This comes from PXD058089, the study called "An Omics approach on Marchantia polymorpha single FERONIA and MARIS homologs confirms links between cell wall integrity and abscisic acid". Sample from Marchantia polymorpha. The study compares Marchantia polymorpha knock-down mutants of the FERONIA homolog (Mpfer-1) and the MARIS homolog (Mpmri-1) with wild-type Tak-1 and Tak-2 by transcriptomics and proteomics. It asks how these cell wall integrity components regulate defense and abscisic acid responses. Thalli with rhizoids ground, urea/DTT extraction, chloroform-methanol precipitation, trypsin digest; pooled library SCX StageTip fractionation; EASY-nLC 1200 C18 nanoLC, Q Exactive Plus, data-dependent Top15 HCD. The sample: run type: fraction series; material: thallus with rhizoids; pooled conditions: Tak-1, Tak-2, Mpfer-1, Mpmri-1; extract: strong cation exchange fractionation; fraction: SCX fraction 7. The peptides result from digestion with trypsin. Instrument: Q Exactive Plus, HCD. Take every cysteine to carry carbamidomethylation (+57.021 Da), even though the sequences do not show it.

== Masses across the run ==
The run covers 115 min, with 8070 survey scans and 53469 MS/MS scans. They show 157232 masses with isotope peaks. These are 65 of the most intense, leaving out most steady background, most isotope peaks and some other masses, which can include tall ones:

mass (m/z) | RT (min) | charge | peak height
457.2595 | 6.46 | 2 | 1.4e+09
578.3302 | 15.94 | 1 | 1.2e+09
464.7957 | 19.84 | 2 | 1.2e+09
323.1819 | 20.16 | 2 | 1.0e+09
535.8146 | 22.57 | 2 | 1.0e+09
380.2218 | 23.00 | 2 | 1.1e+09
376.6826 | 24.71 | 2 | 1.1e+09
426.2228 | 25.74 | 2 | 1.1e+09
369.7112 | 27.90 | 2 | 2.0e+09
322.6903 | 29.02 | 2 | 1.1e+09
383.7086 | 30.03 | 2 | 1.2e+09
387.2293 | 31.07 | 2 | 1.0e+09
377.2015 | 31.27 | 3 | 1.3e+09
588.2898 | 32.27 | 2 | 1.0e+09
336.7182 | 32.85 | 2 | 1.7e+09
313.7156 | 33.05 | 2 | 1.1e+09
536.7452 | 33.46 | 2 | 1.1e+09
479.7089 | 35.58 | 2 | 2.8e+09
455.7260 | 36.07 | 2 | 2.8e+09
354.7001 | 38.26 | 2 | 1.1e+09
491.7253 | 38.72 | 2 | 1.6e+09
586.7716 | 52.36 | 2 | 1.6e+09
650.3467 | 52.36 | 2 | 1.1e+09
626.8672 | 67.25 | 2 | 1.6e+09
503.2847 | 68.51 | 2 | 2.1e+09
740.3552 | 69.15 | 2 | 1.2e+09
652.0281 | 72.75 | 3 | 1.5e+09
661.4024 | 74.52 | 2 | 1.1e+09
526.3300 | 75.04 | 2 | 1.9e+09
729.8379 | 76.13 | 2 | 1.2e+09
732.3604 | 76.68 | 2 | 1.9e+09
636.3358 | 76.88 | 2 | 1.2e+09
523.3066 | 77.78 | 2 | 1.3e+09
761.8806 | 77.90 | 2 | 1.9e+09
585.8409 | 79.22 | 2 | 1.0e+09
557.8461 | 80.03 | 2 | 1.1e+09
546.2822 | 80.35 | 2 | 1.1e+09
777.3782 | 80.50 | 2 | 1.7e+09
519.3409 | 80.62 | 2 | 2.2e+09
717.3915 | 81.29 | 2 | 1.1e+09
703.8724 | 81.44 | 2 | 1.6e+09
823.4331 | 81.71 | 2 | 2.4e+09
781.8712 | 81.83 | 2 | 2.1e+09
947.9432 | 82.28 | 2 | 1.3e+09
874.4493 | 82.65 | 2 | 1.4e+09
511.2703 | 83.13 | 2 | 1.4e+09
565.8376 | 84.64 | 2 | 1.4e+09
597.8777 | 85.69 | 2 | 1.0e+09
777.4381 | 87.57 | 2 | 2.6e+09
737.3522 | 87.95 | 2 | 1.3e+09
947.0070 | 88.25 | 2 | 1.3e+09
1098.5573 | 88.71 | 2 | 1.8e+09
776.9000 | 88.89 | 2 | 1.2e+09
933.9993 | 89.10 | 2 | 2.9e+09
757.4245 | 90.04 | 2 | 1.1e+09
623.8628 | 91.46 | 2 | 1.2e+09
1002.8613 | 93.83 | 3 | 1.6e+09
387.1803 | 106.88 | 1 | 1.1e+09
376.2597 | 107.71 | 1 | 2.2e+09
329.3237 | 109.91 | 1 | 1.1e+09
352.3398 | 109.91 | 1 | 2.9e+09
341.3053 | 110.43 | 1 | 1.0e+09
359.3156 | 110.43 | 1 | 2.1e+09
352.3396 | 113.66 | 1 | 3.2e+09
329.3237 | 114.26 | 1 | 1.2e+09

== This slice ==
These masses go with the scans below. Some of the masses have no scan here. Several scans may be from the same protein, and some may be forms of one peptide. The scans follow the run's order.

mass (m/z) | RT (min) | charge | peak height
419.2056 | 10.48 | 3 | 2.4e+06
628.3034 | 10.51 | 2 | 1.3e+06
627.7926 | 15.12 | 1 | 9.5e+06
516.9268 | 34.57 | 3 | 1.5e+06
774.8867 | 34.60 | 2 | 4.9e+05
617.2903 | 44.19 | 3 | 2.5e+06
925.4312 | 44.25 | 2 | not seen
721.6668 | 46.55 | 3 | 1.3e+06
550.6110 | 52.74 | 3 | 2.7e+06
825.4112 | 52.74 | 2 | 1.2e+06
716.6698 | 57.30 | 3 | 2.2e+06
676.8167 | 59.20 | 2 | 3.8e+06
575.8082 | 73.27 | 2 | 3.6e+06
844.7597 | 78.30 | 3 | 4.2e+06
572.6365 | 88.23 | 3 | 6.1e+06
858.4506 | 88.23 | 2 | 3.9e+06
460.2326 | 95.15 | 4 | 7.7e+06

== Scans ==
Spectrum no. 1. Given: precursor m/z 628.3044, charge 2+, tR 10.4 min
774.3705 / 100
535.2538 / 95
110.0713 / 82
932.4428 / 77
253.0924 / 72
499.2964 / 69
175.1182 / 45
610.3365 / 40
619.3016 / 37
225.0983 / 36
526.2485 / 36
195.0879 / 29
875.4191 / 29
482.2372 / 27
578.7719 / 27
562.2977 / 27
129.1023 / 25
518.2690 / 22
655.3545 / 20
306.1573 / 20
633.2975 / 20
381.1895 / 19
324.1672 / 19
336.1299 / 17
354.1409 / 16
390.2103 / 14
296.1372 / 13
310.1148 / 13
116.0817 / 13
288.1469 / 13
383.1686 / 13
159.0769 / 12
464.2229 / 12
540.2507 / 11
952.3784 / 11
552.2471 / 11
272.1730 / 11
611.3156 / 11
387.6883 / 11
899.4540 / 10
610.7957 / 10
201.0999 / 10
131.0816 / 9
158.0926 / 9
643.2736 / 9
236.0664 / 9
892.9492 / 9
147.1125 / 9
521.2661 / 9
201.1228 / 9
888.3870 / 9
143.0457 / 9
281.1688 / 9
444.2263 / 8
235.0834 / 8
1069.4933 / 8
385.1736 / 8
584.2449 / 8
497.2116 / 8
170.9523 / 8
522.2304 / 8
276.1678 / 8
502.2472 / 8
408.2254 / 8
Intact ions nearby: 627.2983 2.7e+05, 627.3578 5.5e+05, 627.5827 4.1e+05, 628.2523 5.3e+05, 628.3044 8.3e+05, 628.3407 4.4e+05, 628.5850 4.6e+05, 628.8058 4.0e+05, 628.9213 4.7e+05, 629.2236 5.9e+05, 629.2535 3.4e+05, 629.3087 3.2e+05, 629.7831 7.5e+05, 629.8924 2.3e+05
Fragment ions:
175.1182 → y1
562.2977 → y6
774.3705 → y8
387.6883 → y8^2
875.4191 → y9
932.4428 → y10
1069.4933 → y11
535.2538 → y11^2
578.7719 → y12^2
324.1672 → b3
381.1895 → b4
482.2372 → b5
158.0926 → y1-NH3
526.2485 → y11-H2O^2
306.1573 → b3-H2O
464.2229 → b5-H2O
619.3016 → precursor-H2O^2
131.0816 → int. GT-CO
159.0769 → int. GT
195.0879 → int. HG
225.0983 → int. SH
296.1372 → int. HGT
383.1686 → int. SHGT
110.0713 → imm. H
Best candidate: VSHGTPDSASAAR (0.99)
Source protein: Serine/threonine-protein phosphatase (MARPO_0018s0002, A0A2R6XFB0)

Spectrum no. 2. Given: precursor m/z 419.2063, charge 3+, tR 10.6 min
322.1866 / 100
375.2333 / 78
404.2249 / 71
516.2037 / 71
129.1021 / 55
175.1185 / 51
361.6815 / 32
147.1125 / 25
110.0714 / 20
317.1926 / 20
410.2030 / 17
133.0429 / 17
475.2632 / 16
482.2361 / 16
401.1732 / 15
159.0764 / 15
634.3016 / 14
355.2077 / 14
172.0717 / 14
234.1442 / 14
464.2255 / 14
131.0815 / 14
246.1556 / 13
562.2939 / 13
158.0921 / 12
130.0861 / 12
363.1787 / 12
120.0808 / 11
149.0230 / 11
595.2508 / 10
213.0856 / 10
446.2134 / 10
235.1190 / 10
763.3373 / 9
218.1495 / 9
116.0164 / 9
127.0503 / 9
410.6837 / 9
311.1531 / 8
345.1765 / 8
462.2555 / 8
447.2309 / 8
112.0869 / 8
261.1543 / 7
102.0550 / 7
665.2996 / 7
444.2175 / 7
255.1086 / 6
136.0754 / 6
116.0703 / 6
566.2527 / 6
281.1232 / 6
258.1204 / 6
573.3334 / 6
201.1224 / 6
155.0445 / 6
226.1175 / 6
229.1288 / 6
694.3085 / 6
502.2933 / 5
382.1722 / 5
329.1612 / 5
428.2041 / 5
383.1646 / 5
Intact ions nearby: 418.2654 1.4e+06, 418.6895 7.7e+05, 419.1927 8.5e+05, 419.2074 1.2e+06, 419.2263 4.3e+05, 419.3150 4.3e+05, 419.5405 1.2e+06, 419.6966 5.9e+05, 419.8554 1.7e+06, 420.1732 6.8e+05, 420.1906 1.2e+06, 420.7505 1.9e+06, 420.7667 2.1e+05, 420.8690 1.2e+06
Same neutral mass as scan 1, at another charge and at about the same time. The peaks in common include scan 1's b5, y1 and y6.
Fragment ions:
175.1185 → y1
246.1556 → y2
317.1926 → y3
404.2249 → y4
475.2632 → y5
562.2939 → y6
482.2361 → b5
694.3085 → b7
158.0921 → y1-NH3
229.1288 → y2-NH3
363.1787 → b4-H2O
464.2255 → b5-H2O
763.3373 → b8-H2O
382.1722 → b8-H2O^2
383.1646 → int. SHGT
110.0714 → imm. H
112.0869 → imm. R-NH3
Best candidate: VSHGTPDSASAAR (0.99)
Source protein: Serine/threonine-protein phosphatase (MARPO_0018s0002, A0A2R6XFB0)

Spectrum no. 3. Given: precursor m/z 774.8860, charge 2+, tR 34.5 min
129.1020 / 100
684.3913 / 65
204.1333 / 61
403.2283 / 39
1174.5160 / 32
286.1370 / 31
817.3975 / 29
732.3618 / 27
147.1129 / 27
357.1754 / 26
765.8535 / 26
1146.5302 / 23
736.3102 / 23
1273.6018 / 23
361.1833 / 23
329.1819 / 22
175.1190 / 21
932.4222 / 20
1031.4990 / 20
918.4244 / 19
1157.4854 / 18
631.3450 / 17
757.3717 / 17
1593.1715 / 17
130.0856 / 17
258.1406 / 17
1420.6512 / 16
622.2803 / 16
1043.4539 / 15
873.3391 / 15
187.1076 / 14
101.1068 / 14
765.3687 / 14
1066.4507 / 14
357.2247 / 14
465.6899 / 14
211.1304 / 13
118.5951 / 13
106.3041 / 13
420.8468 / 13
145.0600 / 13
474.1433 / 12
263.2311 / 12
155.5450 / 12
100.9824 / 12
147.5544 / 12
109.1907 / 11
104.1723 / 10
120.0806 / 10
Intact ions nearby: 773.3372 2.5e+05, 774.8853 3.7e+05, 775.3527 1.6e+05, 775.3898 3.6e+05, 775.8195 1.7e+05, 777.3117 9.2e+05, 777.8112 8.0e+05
Fragment ions:
147.1129 → y1
204.1333 → y2
403.2283 → y4
631.3450 → y6
817.3975 → y8
932.4222 → y9
1174.5160 → y11
1273.6018 → y12
1420.6512 → y13
732.3618 → b6
918.4244 → b8
1031.4990 → b9
1146.5302 → b10
129.1020 → y1-H2O
130.0856 → y1-NH3
187.1076 → y2-NH3
1043.4539 → y10-NH3
1157.4854 → y11-NH3
357.2247 → b3-H2O
101.1068 → a1
361.1833 → int. FVN
120.0806 → imm. F
Best candidate: KFVNQDGEIDAQGK (0.99)
Source protein: Cytochrome P450 (AXG93_1630s1400, A0A176VT05)

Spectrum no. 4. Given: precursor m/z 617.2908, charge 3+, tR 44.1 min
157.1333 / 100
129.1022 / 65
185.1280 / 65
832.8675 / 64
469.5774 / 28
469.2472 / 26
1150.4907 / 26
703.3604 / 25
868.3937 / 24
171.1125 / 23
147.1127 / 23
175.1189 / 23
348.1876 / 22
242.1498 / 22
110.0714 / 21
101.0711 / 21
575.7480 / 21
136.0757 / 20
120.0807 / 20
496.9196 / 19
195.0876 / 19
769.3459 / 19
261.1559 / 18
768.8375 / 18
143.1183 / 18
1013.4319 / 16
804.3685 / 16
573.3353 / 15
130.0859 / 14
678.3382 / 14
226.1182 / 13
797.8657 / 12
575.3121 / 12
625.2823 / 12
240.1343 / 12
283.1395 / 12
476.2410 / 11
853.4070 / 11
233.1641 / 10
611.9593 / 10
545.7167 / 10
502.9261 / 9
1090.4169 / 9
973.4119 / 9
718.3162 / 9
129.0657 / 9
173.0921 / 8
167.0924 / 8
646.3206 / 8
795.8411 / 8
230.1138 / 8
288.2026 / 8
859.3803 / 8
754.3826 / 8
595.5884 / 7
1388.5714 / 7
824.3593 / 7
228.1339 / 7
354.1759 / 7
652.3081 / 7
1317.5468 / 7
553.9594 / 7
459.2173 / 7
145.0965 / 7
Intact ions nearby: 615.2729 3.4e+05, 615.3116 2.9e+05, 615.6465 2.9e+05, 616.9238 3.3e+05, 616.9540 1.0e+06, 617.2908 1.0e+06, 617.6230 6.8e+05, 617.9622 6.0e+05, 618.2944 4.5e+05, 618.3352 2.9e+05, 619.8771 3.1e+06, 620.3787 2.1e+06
Fragment ions:
147.1127 → y1
261.1559 → y2
348.1876 → y3
476.2410 → y4
575.3121 → y5
853.4070 → y7
1013.4319 → y8
1150.4907 → y9
575.7480 → y9^2
625.2823 → y10^2
718.3162 → y12^2
768.8375 → y13^2
804.3685 → y14^2
832.8675 → y15^2
868.3937 → y16^2
185.1280 → b2
242.1498 → b3
129.1022 → y1-H2O
130.0859 → y1-NH3
459.2173 → y4-NH3
230.1138 → y4-NH3^2
795.8411 → y14-NH3^2
824.3593 → y15-NH3^2
859.3803 → y16-H2O^2
157.1333 → a2
129.0657 → int. AG
145.0965 → int. AT-CO
173.0921 → int. AT
228.1339 → int. VQ
101.0711 → imm. Q
110.0714 → imm. H
136.0757 → imm. Y
769.3459 → y13^2 isotope
Best candidate: LAGATADVHCYDVQSNK as its M+1 isotope (0.99)
Source protein: a variant or close relative of Serine/threonine-protein phosphatase (MARPO_0018s0002, A0A2R6XFB0)

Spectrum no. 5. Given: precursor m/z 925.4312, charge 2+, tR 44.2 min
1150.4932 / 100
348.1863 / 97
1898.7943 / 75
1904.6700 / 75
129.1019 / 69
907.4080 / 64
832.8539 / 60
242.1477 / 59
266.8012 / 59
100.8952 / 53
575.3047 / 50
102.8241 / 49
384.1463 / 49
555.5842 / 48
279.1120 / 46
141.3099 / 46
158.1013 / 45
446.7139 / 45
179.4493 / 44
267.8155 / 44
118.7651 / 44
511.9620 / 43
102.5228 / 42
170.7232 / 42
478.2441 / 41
Fragment ions:
348.1863 → y3
575.3047 → y5
1150.4932 → y9
832.8539 → y15^2
242.1477 → b3
129.1019 → y1-H2O
Best candidate: LAGATADVHCYDVQSNK as its M+1 isotope (0.85)
Source protein: a variant or close relative of Serine/threonine-protein phosphatase (MARPO_0018s0002, A0A2R6XFB0)

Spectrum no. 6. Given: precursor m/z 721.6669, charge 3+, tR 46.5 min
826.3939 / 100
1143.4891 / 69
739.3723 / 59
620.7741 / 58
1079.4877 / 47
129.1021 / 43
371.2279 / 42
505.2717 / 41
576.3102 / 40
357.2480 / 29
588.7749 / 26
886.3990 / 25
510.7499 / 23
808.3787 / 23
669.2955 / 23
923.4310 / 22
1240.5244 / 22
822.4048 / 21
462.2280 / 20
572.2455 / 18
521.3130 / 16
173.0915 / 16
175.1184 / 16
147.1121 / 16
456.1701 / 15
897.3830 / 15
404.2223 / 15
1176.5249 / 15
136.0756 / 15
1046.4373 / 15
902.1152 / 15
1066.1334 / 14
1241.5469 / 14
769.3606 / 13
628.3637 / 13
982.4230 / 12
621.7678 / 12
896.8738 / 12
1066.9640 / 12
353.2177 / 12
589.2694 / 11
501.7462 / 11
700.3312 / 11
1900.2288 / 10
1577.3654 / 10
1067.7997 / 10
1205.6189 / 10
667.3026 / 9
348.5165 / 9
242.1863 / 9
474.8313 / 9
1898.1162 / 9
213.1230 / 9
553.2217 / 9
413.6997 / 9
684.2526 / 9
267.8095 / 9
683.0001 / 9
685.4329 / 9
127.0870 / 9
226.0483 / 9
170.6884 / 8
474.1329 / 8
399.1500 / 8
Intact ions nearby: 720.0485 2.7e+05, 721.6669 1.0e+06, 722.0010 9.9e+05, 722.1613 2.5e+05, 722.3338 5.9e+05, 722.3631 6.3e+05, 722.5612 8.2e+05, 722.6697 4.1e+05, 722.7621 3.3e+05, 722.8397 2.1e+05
Fragment ions:
175.1184 → y1
404.2223 → y4
505.2717 → y5
576.3102 → y6
739.3723 → y7
886.3990 → y8
1046.4373 → y9
1143.4891 → y10
572.2455 → y10^2
1240.5244 → y11
620.7741 → y11^2
669.2955 → y12^2
896.8738 → y17^2
242.1863 → b2
371.2279 → b3
769.3606 → b7
826.3939 → b8
413.6997 → b8^2
923.4310 → b9
462.2280 → b9^2
510.7499 → b10^2
822.4048 → y8-CH4SO
1079.4877 → y10-CH4SO
588.7749 → y11-CH4SO^2
353.2177 → b3-H2O
808.3787 → b8-H2O
501.7462 → b10-H2O^2
700.3312 → precursor-CH4SO^3
173.0915 → int. AT
399.1500 → int. PEGD
456.1701 → int. PEGDG
553.2217 → int. PEGDGP
136.0756 → imm. Y
897.3830 → y17^2 isotope
Best candidate: KLEPEGDGPPPCM[Oxidation]YATASAR (0.99)
Source protein: Serine/threonine-protein phosphatase (MARPO_0018s0002, A0A2R6XFB0)

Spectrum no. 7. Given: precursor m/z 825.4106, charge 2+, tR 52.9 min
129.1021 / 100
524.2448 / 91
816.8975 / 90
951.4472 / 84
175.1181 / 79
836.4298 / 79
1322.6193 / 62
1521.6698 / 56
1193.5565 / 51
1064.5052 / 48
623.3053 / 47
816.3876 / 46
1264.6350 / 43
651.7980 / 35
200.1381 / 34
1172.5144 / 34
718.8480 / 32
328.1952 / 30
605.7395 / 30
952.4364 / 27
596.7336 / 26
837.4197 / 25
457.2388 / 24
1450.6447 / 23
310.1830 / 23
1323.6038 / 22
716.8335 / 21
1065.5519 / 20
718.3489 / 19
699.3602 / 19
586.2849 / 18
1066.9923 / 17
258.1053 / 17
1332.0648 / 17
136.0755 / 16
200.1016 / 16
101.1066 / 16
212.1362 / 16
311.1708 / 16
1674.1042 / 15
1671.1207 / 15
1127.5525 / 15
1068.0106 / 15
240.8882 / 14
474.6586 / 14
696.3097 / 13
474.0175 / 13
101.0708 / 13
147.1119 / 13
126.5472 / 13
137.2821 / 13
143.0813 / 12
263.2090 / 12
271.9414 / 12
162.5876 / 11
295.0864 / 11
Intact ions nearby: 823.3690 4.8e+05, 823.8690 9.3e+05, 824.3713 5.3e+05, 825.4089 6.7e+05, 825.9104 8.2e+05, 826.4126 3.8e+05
Fragment ions:
175.1181 → y1
524.2448 → y4
623.3053 → y5
836.4298 → y7
951.4472 → y8
1193.5565 → y10
1322.6193 → y11
200.1381 → b2
328.1952 → b3
457.2388 → b4
586.2849 → b5
699.3602 → b6
716.8335 → y12-H2O^2
310.1830 → b3-H2O
311.1708 → b3-NH3
101.1066 → a1
816.3876 → precursor-H2O^2
816.8975 → precursor-NH3^2
200.1016 → int. AQ
258.1053 → int. QE
101.0708 → imm. Q
136.0755 → imm. Y
Best candidate: KAQEELDNVVGYER (0.99)
Source protein: Cytochrome P450 (AXG93_1630s1400, A0A176VT05)

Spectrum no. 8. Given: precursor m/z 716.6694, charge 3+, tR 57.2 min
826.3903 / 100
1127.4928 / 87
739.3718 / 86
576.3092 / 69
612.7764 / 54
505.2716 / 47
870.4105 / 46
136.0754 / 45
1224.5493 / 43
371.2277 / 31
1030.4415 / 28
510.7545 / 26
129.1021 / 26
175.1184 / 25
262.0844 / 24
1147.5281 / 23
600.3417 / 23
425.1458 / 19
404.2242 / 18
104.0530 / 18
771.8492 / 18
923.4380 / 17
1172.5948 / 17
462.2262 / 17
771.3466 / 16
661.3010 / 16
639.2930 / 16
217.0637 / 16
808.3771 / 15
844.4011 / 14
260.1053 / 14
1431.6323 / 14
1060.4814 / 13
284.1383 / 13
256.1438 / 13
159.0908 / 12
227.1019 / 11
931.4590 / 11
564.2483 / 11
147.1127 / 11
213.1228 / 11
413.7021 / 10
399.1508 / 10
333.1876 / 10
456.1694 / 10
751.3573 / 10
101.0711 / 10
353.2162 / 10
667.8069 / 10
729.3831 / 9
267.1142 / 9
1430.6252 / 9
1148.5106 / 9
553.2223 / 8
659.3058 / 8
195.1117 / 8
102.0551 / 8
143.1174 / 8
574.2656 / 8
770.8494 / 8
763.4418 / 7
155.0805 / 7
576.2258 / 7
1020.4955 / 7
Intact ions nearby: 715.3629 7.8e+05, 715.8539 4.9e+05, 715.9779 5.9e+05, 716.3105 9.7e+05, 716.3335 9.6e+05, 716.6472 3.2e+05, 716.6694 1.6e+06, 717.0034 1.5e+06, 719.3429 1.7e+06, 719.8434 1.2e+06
Fragment ions:
175.1184 → y1
333.1876 → y3
404.2242 → y4
505.2716 → y5
576.3092 → y6
739.3718 → y7
870.4105 → y8
1030.4415 → y9
1127.4928 → y10
564.2483 → y10^2
1224.5493 → y11
612.7764 → y11^2
661.3010 → y12^2
371.2277 → b3
826.3903 → b8
413.7021 → b8^2
923.4380 → b9
462.2262 → b9^2
1020.4955 → b10
510.7545 → b10^2
639.2930 → b12^2
353.2162 → b3-H2O
751.3573 → b7-H2O
808.3771 → b8-H2O
155.0805 → int. GP
195.1117 → int. PP
227.1019 → int. EP
399.1508 → int. PEGD
456.1694 → int. PEGDG
553.2223 → int. PEGDGP
102.0551 → imm. E
104.0530 → imm. M
136.0754 → imm. Y
Best candidate: KLEPEGDGPPPCMYATASAR as its M+1 isotope (0.99)
Source protein: Serine/threonine-protein phosphatase (MARPO_0018s0002, A0A2R6XFB0)

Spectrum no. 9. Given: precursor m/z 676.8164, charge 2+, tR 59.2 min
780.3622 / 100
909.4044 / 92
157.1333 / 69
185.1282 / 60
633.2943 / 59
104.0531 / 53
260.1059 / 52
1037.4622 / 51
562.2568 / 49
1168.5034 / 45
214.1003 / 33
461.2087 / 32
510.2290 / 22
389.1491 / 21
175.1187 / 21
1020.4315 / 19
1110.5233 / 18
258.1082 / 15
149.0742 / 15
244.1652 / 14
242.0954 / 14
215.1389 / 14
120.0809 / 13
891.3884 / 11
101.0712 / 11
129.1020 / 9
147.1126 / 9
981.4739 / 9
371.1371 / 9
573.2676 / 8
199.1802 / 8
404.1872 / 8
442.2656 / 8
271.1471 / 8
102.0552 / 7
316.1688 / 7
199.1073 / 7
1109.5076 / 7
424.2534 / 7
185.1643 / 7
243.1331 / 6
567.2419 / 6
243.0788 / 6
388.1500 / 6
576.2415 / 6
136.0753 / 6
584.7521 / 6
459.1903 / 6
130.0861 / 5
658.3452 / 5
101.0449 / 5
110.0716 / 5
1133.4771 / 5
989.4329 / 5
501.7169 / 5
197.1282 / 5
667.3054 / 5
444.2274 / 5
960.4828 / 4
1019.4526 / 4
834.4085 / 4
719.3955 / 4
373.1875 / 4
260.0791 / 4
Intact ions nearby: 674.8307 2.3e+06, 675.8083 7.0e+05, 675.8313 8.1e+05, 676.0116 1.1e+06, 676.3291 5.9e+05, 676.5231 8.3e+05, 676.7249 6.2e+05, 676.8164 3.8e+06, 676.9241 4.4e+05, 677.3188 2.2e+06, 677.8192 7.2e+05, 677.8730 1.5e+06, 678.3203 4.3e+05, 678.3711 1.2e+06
Fragment ions:
175.1187 → y1
404.1872 → y4
461.2087 → y5
562.2568 → y6
633.2943 → y7
780.3622 → y8
909.4044 → y9
1037.4622 → y10
1168.5034 → y11
584.7521 → y11^2
185.1282 → b2
316.1688 → b3
444.2274 → b4
573.2676 → b5
891.3884 → y9-H2O
1019.4526 → y10-H2O
1020.4315 → y10-NH3
510.2290 → y10-H2O^2
576.2415 → y11-NH3^2
989.4329 → b10-NH3
157.1333 → a2
258.1082 → int. QE
260.1059 → int. MQ
371.1371 → int. MQE-H2O
373.1875 → int. IMQ
389.1491 → int. MQE
101.0712 → imm. Q
102.0552 → imm. E
104.0531 → imm. M
120.0809 → imm. F
Best candidate: AIMQEFATGGGDR (0.99)
Source protein: Cytochrome P450 (AXG93_1630s1400, A0A176VT05)

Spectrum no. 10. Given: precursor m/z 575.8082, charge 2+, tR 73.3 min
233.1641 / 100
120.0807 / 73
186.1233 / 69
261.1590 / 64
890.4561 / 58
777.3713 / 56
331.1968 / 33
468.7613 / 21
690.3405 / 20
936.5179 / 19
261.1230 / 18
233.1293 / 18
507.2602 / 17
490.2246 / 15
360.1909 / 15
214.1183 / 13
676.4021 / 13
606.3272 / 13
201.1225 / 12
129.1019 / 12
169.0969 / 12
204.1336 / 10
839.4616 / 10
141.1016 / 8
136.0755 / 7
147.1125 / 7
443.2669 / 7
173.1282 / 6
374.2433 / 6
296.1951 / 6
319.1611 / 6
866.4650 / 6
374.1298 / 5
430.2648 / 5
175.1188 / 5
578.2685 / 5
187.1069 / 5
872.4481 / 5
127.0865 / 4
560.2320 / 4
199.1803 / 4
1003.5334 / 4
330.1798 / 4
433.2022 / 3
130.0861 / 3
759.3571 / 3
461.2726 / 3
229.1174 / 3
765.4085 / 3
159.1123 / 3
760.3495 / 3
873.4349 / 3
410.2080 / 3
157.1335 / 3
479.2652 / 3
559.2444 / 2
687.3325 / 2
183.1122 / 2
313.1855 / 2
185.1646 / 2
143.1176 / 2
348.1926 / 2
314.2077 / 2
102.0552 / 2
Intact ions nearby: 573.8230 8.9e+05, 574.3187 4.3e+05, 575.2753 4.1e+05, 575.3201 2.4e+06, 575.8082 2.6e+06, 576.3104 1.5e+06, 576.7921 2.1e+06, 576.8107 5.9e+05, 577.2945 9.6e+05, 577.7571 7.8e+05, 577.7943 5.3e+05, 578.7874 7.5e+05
Fragment ions:
147.1125 → y1
204.1336 → y2
319.1611 → y3
433.2022 → y4
490.2246 → y5
690.3405 → y7
777.3713 → y8
890.4561 → y9
1003.5334 → y10
261.1590 → b2
374.2433 → b3
461.2726 → b4
129.1019 → y1-H2O
130.0861 → y1-NH3
186.1233 → y2-H2O
187.1069 → y2-NH3
559.2444 → y6-H2O
560.2320 → y6-NH3
759.3571 → y8-H2O
760.3495 → y8-NH3
872.4481 → y9-H2O
873.4349 → y9-NH3
443.2669 → b4-H2O
233.1641 → a2
173.1282 → int. LS-CO
183.1122 → int. LS-H2O
201.1225 → int. LS
296.1951 → int. LLS-H2O
314.2077 → int. LLS
374.1298 → int. SGND
120.0807 → imm. F
Best candidate: FLLSISGNDGK (0.99)
Source protein: Serine/threonine-protein phosphatase (MARPO_0018s0002, A0A2R6XFB0)
Further peaks fit a co-eluting peptide: NVPYVFVPSK [z=2] - b2 214.1183, y3 331.1968, y4 430.2648, y6 676.4021, y7 839.4616, y8 936.5179

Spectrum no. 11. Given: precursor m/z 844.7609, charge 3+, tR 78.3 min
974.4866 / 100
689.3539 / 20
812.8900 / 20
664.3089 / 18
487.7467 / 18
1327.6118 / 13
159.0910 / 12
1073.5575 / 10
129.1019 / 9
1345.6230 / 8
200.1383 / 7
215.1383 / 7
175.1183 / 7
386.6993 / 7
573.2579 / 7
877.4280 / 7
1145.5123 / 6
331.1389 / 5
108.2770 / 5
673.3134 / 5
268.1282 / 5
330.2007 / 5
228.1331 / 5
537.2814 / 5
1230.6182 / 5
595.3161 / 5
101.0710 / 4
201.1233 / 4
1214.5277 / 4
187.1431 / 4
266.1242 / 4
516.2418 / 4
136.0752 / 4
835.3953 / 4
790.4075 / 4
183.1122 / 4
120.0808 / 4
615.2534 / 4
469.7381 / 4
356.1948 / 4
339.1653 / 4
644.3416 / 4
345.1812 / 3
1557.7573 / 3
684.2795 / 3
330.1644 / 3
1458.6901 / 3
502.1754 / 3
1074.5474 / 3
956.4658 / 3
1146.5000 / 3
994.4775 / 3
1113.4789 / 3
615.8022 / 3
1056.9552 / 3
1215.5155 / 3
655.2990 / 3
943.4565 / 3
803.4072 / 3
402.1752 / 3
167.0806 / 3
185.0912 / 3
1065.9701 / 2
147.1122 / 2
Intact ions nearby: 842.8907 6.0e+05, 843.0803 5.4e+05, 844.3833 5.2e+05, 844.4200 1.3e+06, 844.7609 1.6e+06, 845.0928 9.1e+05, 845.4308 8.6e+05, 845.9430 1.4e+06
Fragment ions:
175.1183 → y1
689.3539 → y7
345.1812 → y7^2
790.4075 → y8
877.4280 → y9
974.4866 → y10
487.7467 → y10^2
1073.5575 → y11
537.2814 → y11^2
215.1383 → b2
330.1644 → b3
516.2418 → b4
644.3416 → b5
943.4565 → b8
1145.5123 → b10
573.2579 → b10^2
1345.6230 → b12
673.3134 → b12^2
1458.6901 → b13
1557.7573 → b14
386.6993 → y8-H2O^2
956.4658 → y10-H2O
1327.6118 → b12-H2O
664.3089 → b12-H2O^2
187.1431 → a2
167.0806 → int. PS-H2O
183.1122 → int. LS-H2O
185.0912 → int. PS
201.1233 → int. LS
502.1754 → int. PSDSD
159.0910 → imm. W
Best candidate: ITDWKPSDSDLSIVPSTPSGSSVR as its M+1 isotope (0.99)
Source protein: Peroxin/Ferlin domain-containing protein (AXG93_1504s1030, A0A176VPH3)

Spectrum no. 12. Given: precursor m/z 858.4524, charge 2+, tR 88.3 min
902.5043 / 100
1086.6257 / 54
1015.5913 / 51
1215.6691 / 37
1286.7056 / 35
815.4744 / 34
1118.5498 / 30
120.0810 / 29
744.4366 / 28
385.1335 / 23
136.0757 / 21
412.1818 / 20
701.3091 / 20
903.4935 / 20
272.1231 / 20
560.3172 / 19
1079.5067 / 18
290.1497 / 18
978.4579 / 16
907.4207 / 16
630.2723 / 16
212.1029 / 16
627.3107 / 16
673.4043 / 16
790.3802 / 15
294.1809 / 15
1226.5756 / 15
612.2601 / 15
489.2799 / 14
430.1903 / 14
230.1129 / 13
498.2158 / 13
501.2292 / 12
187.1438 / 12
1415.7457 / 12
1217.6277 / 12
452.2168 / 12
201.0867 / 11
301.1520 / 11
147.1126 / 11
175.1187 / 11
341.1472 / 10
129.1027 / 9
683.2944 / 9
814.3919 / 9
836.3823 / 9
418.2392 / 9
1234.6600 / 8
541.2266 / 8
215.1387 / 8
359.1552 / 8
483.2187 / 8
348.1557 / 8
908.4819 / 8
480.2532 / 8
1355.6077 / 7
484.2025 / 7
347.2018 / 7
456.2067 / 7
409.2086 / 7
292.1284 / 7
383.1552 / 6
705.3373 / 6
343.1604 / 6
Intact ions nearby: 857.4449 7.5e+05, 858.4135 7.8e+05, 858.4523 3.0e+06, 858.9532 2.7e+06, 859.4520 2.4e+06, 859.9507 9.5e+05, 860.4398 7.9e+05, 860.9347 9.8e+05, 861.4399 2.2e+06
Fragment ions:
175.1187 → y1
347.2018 → y3
418.2392 → y4
489.2799 → y5
560.3172 → y6
673.4043 → y7
744.4366 → y8
815.4744 → y9
902.5043 → y10
1015.5913 → y11
1086.6257 → y12
1215.6691 → y13
1286.7056 → y14
1415.7457 → y15
230.1129 → b3
301.1520 → b4
430.1903 → b5
501.2292 → b6
630.2723 → b7
701.3091 → b8
814.3919 → b9
212.1029 → b3-H2O
412.1818 → b5-H2O
483.2187 → b6-H2O
612.2601 → b7-H2O
683.2944 → b8-H2O
201.0867 → int. AE
272.1231 → int. AAE
343.1604 → int. AAEA
359.1552 → int. SAAE
Best candidate: ASAAEAEAISAALAAATAR (0.99)
Source protein: Serine/threonine-protein phosphatase (MARPO_0018s0002, A0A2R6XFB0)

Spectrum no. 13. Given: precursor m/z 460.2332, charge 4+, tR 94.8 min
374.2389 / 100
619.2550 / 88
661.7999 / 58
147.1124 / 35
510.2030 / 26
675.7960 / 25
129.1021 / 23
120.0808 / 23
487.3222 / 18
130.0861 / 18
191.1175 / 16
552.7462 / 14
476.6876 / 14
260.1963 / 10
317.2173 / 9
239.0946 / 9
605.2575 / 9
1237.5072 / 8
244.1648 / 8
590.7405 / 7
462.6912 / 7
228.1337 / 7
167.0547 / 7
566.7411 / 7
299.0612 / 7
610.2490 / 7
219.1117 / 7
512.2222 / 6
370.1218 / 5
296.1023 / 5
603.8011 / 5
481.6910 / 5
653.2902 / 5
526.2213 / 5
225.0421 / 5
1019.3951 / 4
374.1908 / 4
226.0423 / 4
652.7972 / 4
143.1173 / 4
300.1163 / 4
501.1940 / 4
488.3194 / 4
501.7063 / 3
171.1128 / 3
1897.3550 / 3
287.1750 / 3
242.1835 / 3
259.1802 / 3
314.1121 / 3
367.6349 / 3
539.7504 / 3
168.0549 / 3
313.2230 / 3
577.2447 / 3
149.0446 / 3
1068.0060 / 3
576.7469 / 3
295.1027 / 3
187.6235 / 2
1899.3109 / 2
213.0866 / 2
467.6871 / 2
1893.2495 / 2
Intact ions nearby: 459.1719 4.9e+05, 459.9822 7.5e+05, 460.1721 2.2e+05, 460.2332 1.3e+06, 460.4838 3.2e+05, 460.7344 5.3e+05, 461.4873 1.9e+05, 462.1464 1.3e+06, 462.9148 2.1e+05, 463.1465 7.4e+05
Fragment ions:
147.1124 → y1
260.1963 → y2
374.2389 → y3
187.6235 → y3^2
487.3222 → y4
244.1648 → y4^2
605.2575 → b6
675.7960 → b12^2
129.1021 → y1-H2O
130.0861 → y1-NH3
242.1835 → y2-H2O
Best candidate: GMESLSKNSTWELNIK as its M+1 isotope (0.80); GMESLSKN[Deamidated]STWELNIK (0.05)
The 1 Da shift has two readings: isotope or deamidation.
Source protein: Integrase catalytic domain-containing protein (AXG93_40s1190, A0A176WD89)

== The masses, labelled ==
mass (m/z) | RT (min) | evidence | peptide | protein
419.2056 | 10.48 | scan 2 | VSHGTPDSASAAR | Serine/threonine-protein phosphatase (A0A2R6XFB0)
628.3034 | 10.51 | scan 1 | VSHGTPDSASAAR | Serine/threonine-protein phosphatase (A0A2R6XFB0)
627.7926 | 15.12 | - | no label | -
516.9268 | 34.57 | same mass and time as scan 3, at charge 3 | KFVNQDGEIDAQGK | Cytochrome P450 (A0A176VT05)
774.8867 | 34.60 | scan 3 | KFVNQDGEIDAQGK | Cytochrome P450 (A0A176VT05)
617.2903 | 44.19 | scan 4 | LAGATADVHCYDVQSNK as its M+1 isotope | a variant or close relative of Serine/threonine-protein phosphatase (A0A2R6XFB0)
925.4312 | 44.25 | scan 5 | LAGATADVHCYDVQSNK as its M+1 isotope | a variant or close relative of Serine/threonine-protein phosphatase (A0A2R6XFB0)
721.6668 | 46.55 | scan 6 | KLEPEGDGPPPCM[Oxidation]YATASAR | Serine/threonine-protein phosphatase (A0A2R6XFB0)
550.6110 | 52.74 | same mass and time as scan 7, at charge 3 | KAQEELDNVVGYER | Cytochrome P450 (A0A176VT05)
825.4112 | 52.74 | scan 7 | KAQEELDNVVGYER | Cytochrome P450 (A0A176VT05)
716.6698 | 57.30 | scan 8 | KLEPEGDGPPPCMYATASAR as its M+1 isotope | Serine/threonine-protein phosphatase (A0A2R6XFB0)
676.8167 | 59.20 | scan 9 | AIMQEFATGGGDR | Cytochrome P450 (A0A176VT05)
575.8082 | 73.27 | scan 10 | FLLSISGNDGK | Serine/threonine-protein phosphatase (A0A2R6XFB0)
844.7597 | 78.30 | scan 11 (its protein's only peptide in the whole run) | ITDWKPSDSDLSIVPSTPSGSSVR as its M+1 isotope | Peroxin/Ferlin domain-containing protein (A0A176VPH3) (rests on one peptide)
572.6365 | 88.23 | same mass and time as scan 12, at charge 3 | ASAAEAEAISAALAAATAR | Serine/threonine-protein phosphatase (A0A2R6XFB0)
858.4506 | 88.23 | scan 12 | ASAAEAEAISAALAAATAR | Serine/threonine-protein phosphatase (A0A2R6XFB0)
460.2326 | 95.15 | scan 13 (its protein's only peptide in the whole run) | GMESLSKNSTWELNIK as its M+1 isotope (uncertain) | Integrase catalytic domain-containing protein (A0A176WD89) (rests on one peptide)

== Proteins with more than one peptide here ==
- Scans 1, 2, 4, 5, 6, 8, 10 and 12: 5 peptides of Serine/threonine-protein phosphatase (MARPO_0018s0002, A0A2R6XFB0) or of its close relatives.
- Scans 3, 7 and 9: 3 peptides of Cytochrome P450 (AXG93_1630s1400, A0A176VT05). These scans cover residues 209-222, 271-283 and 349-362 of its 626 residues.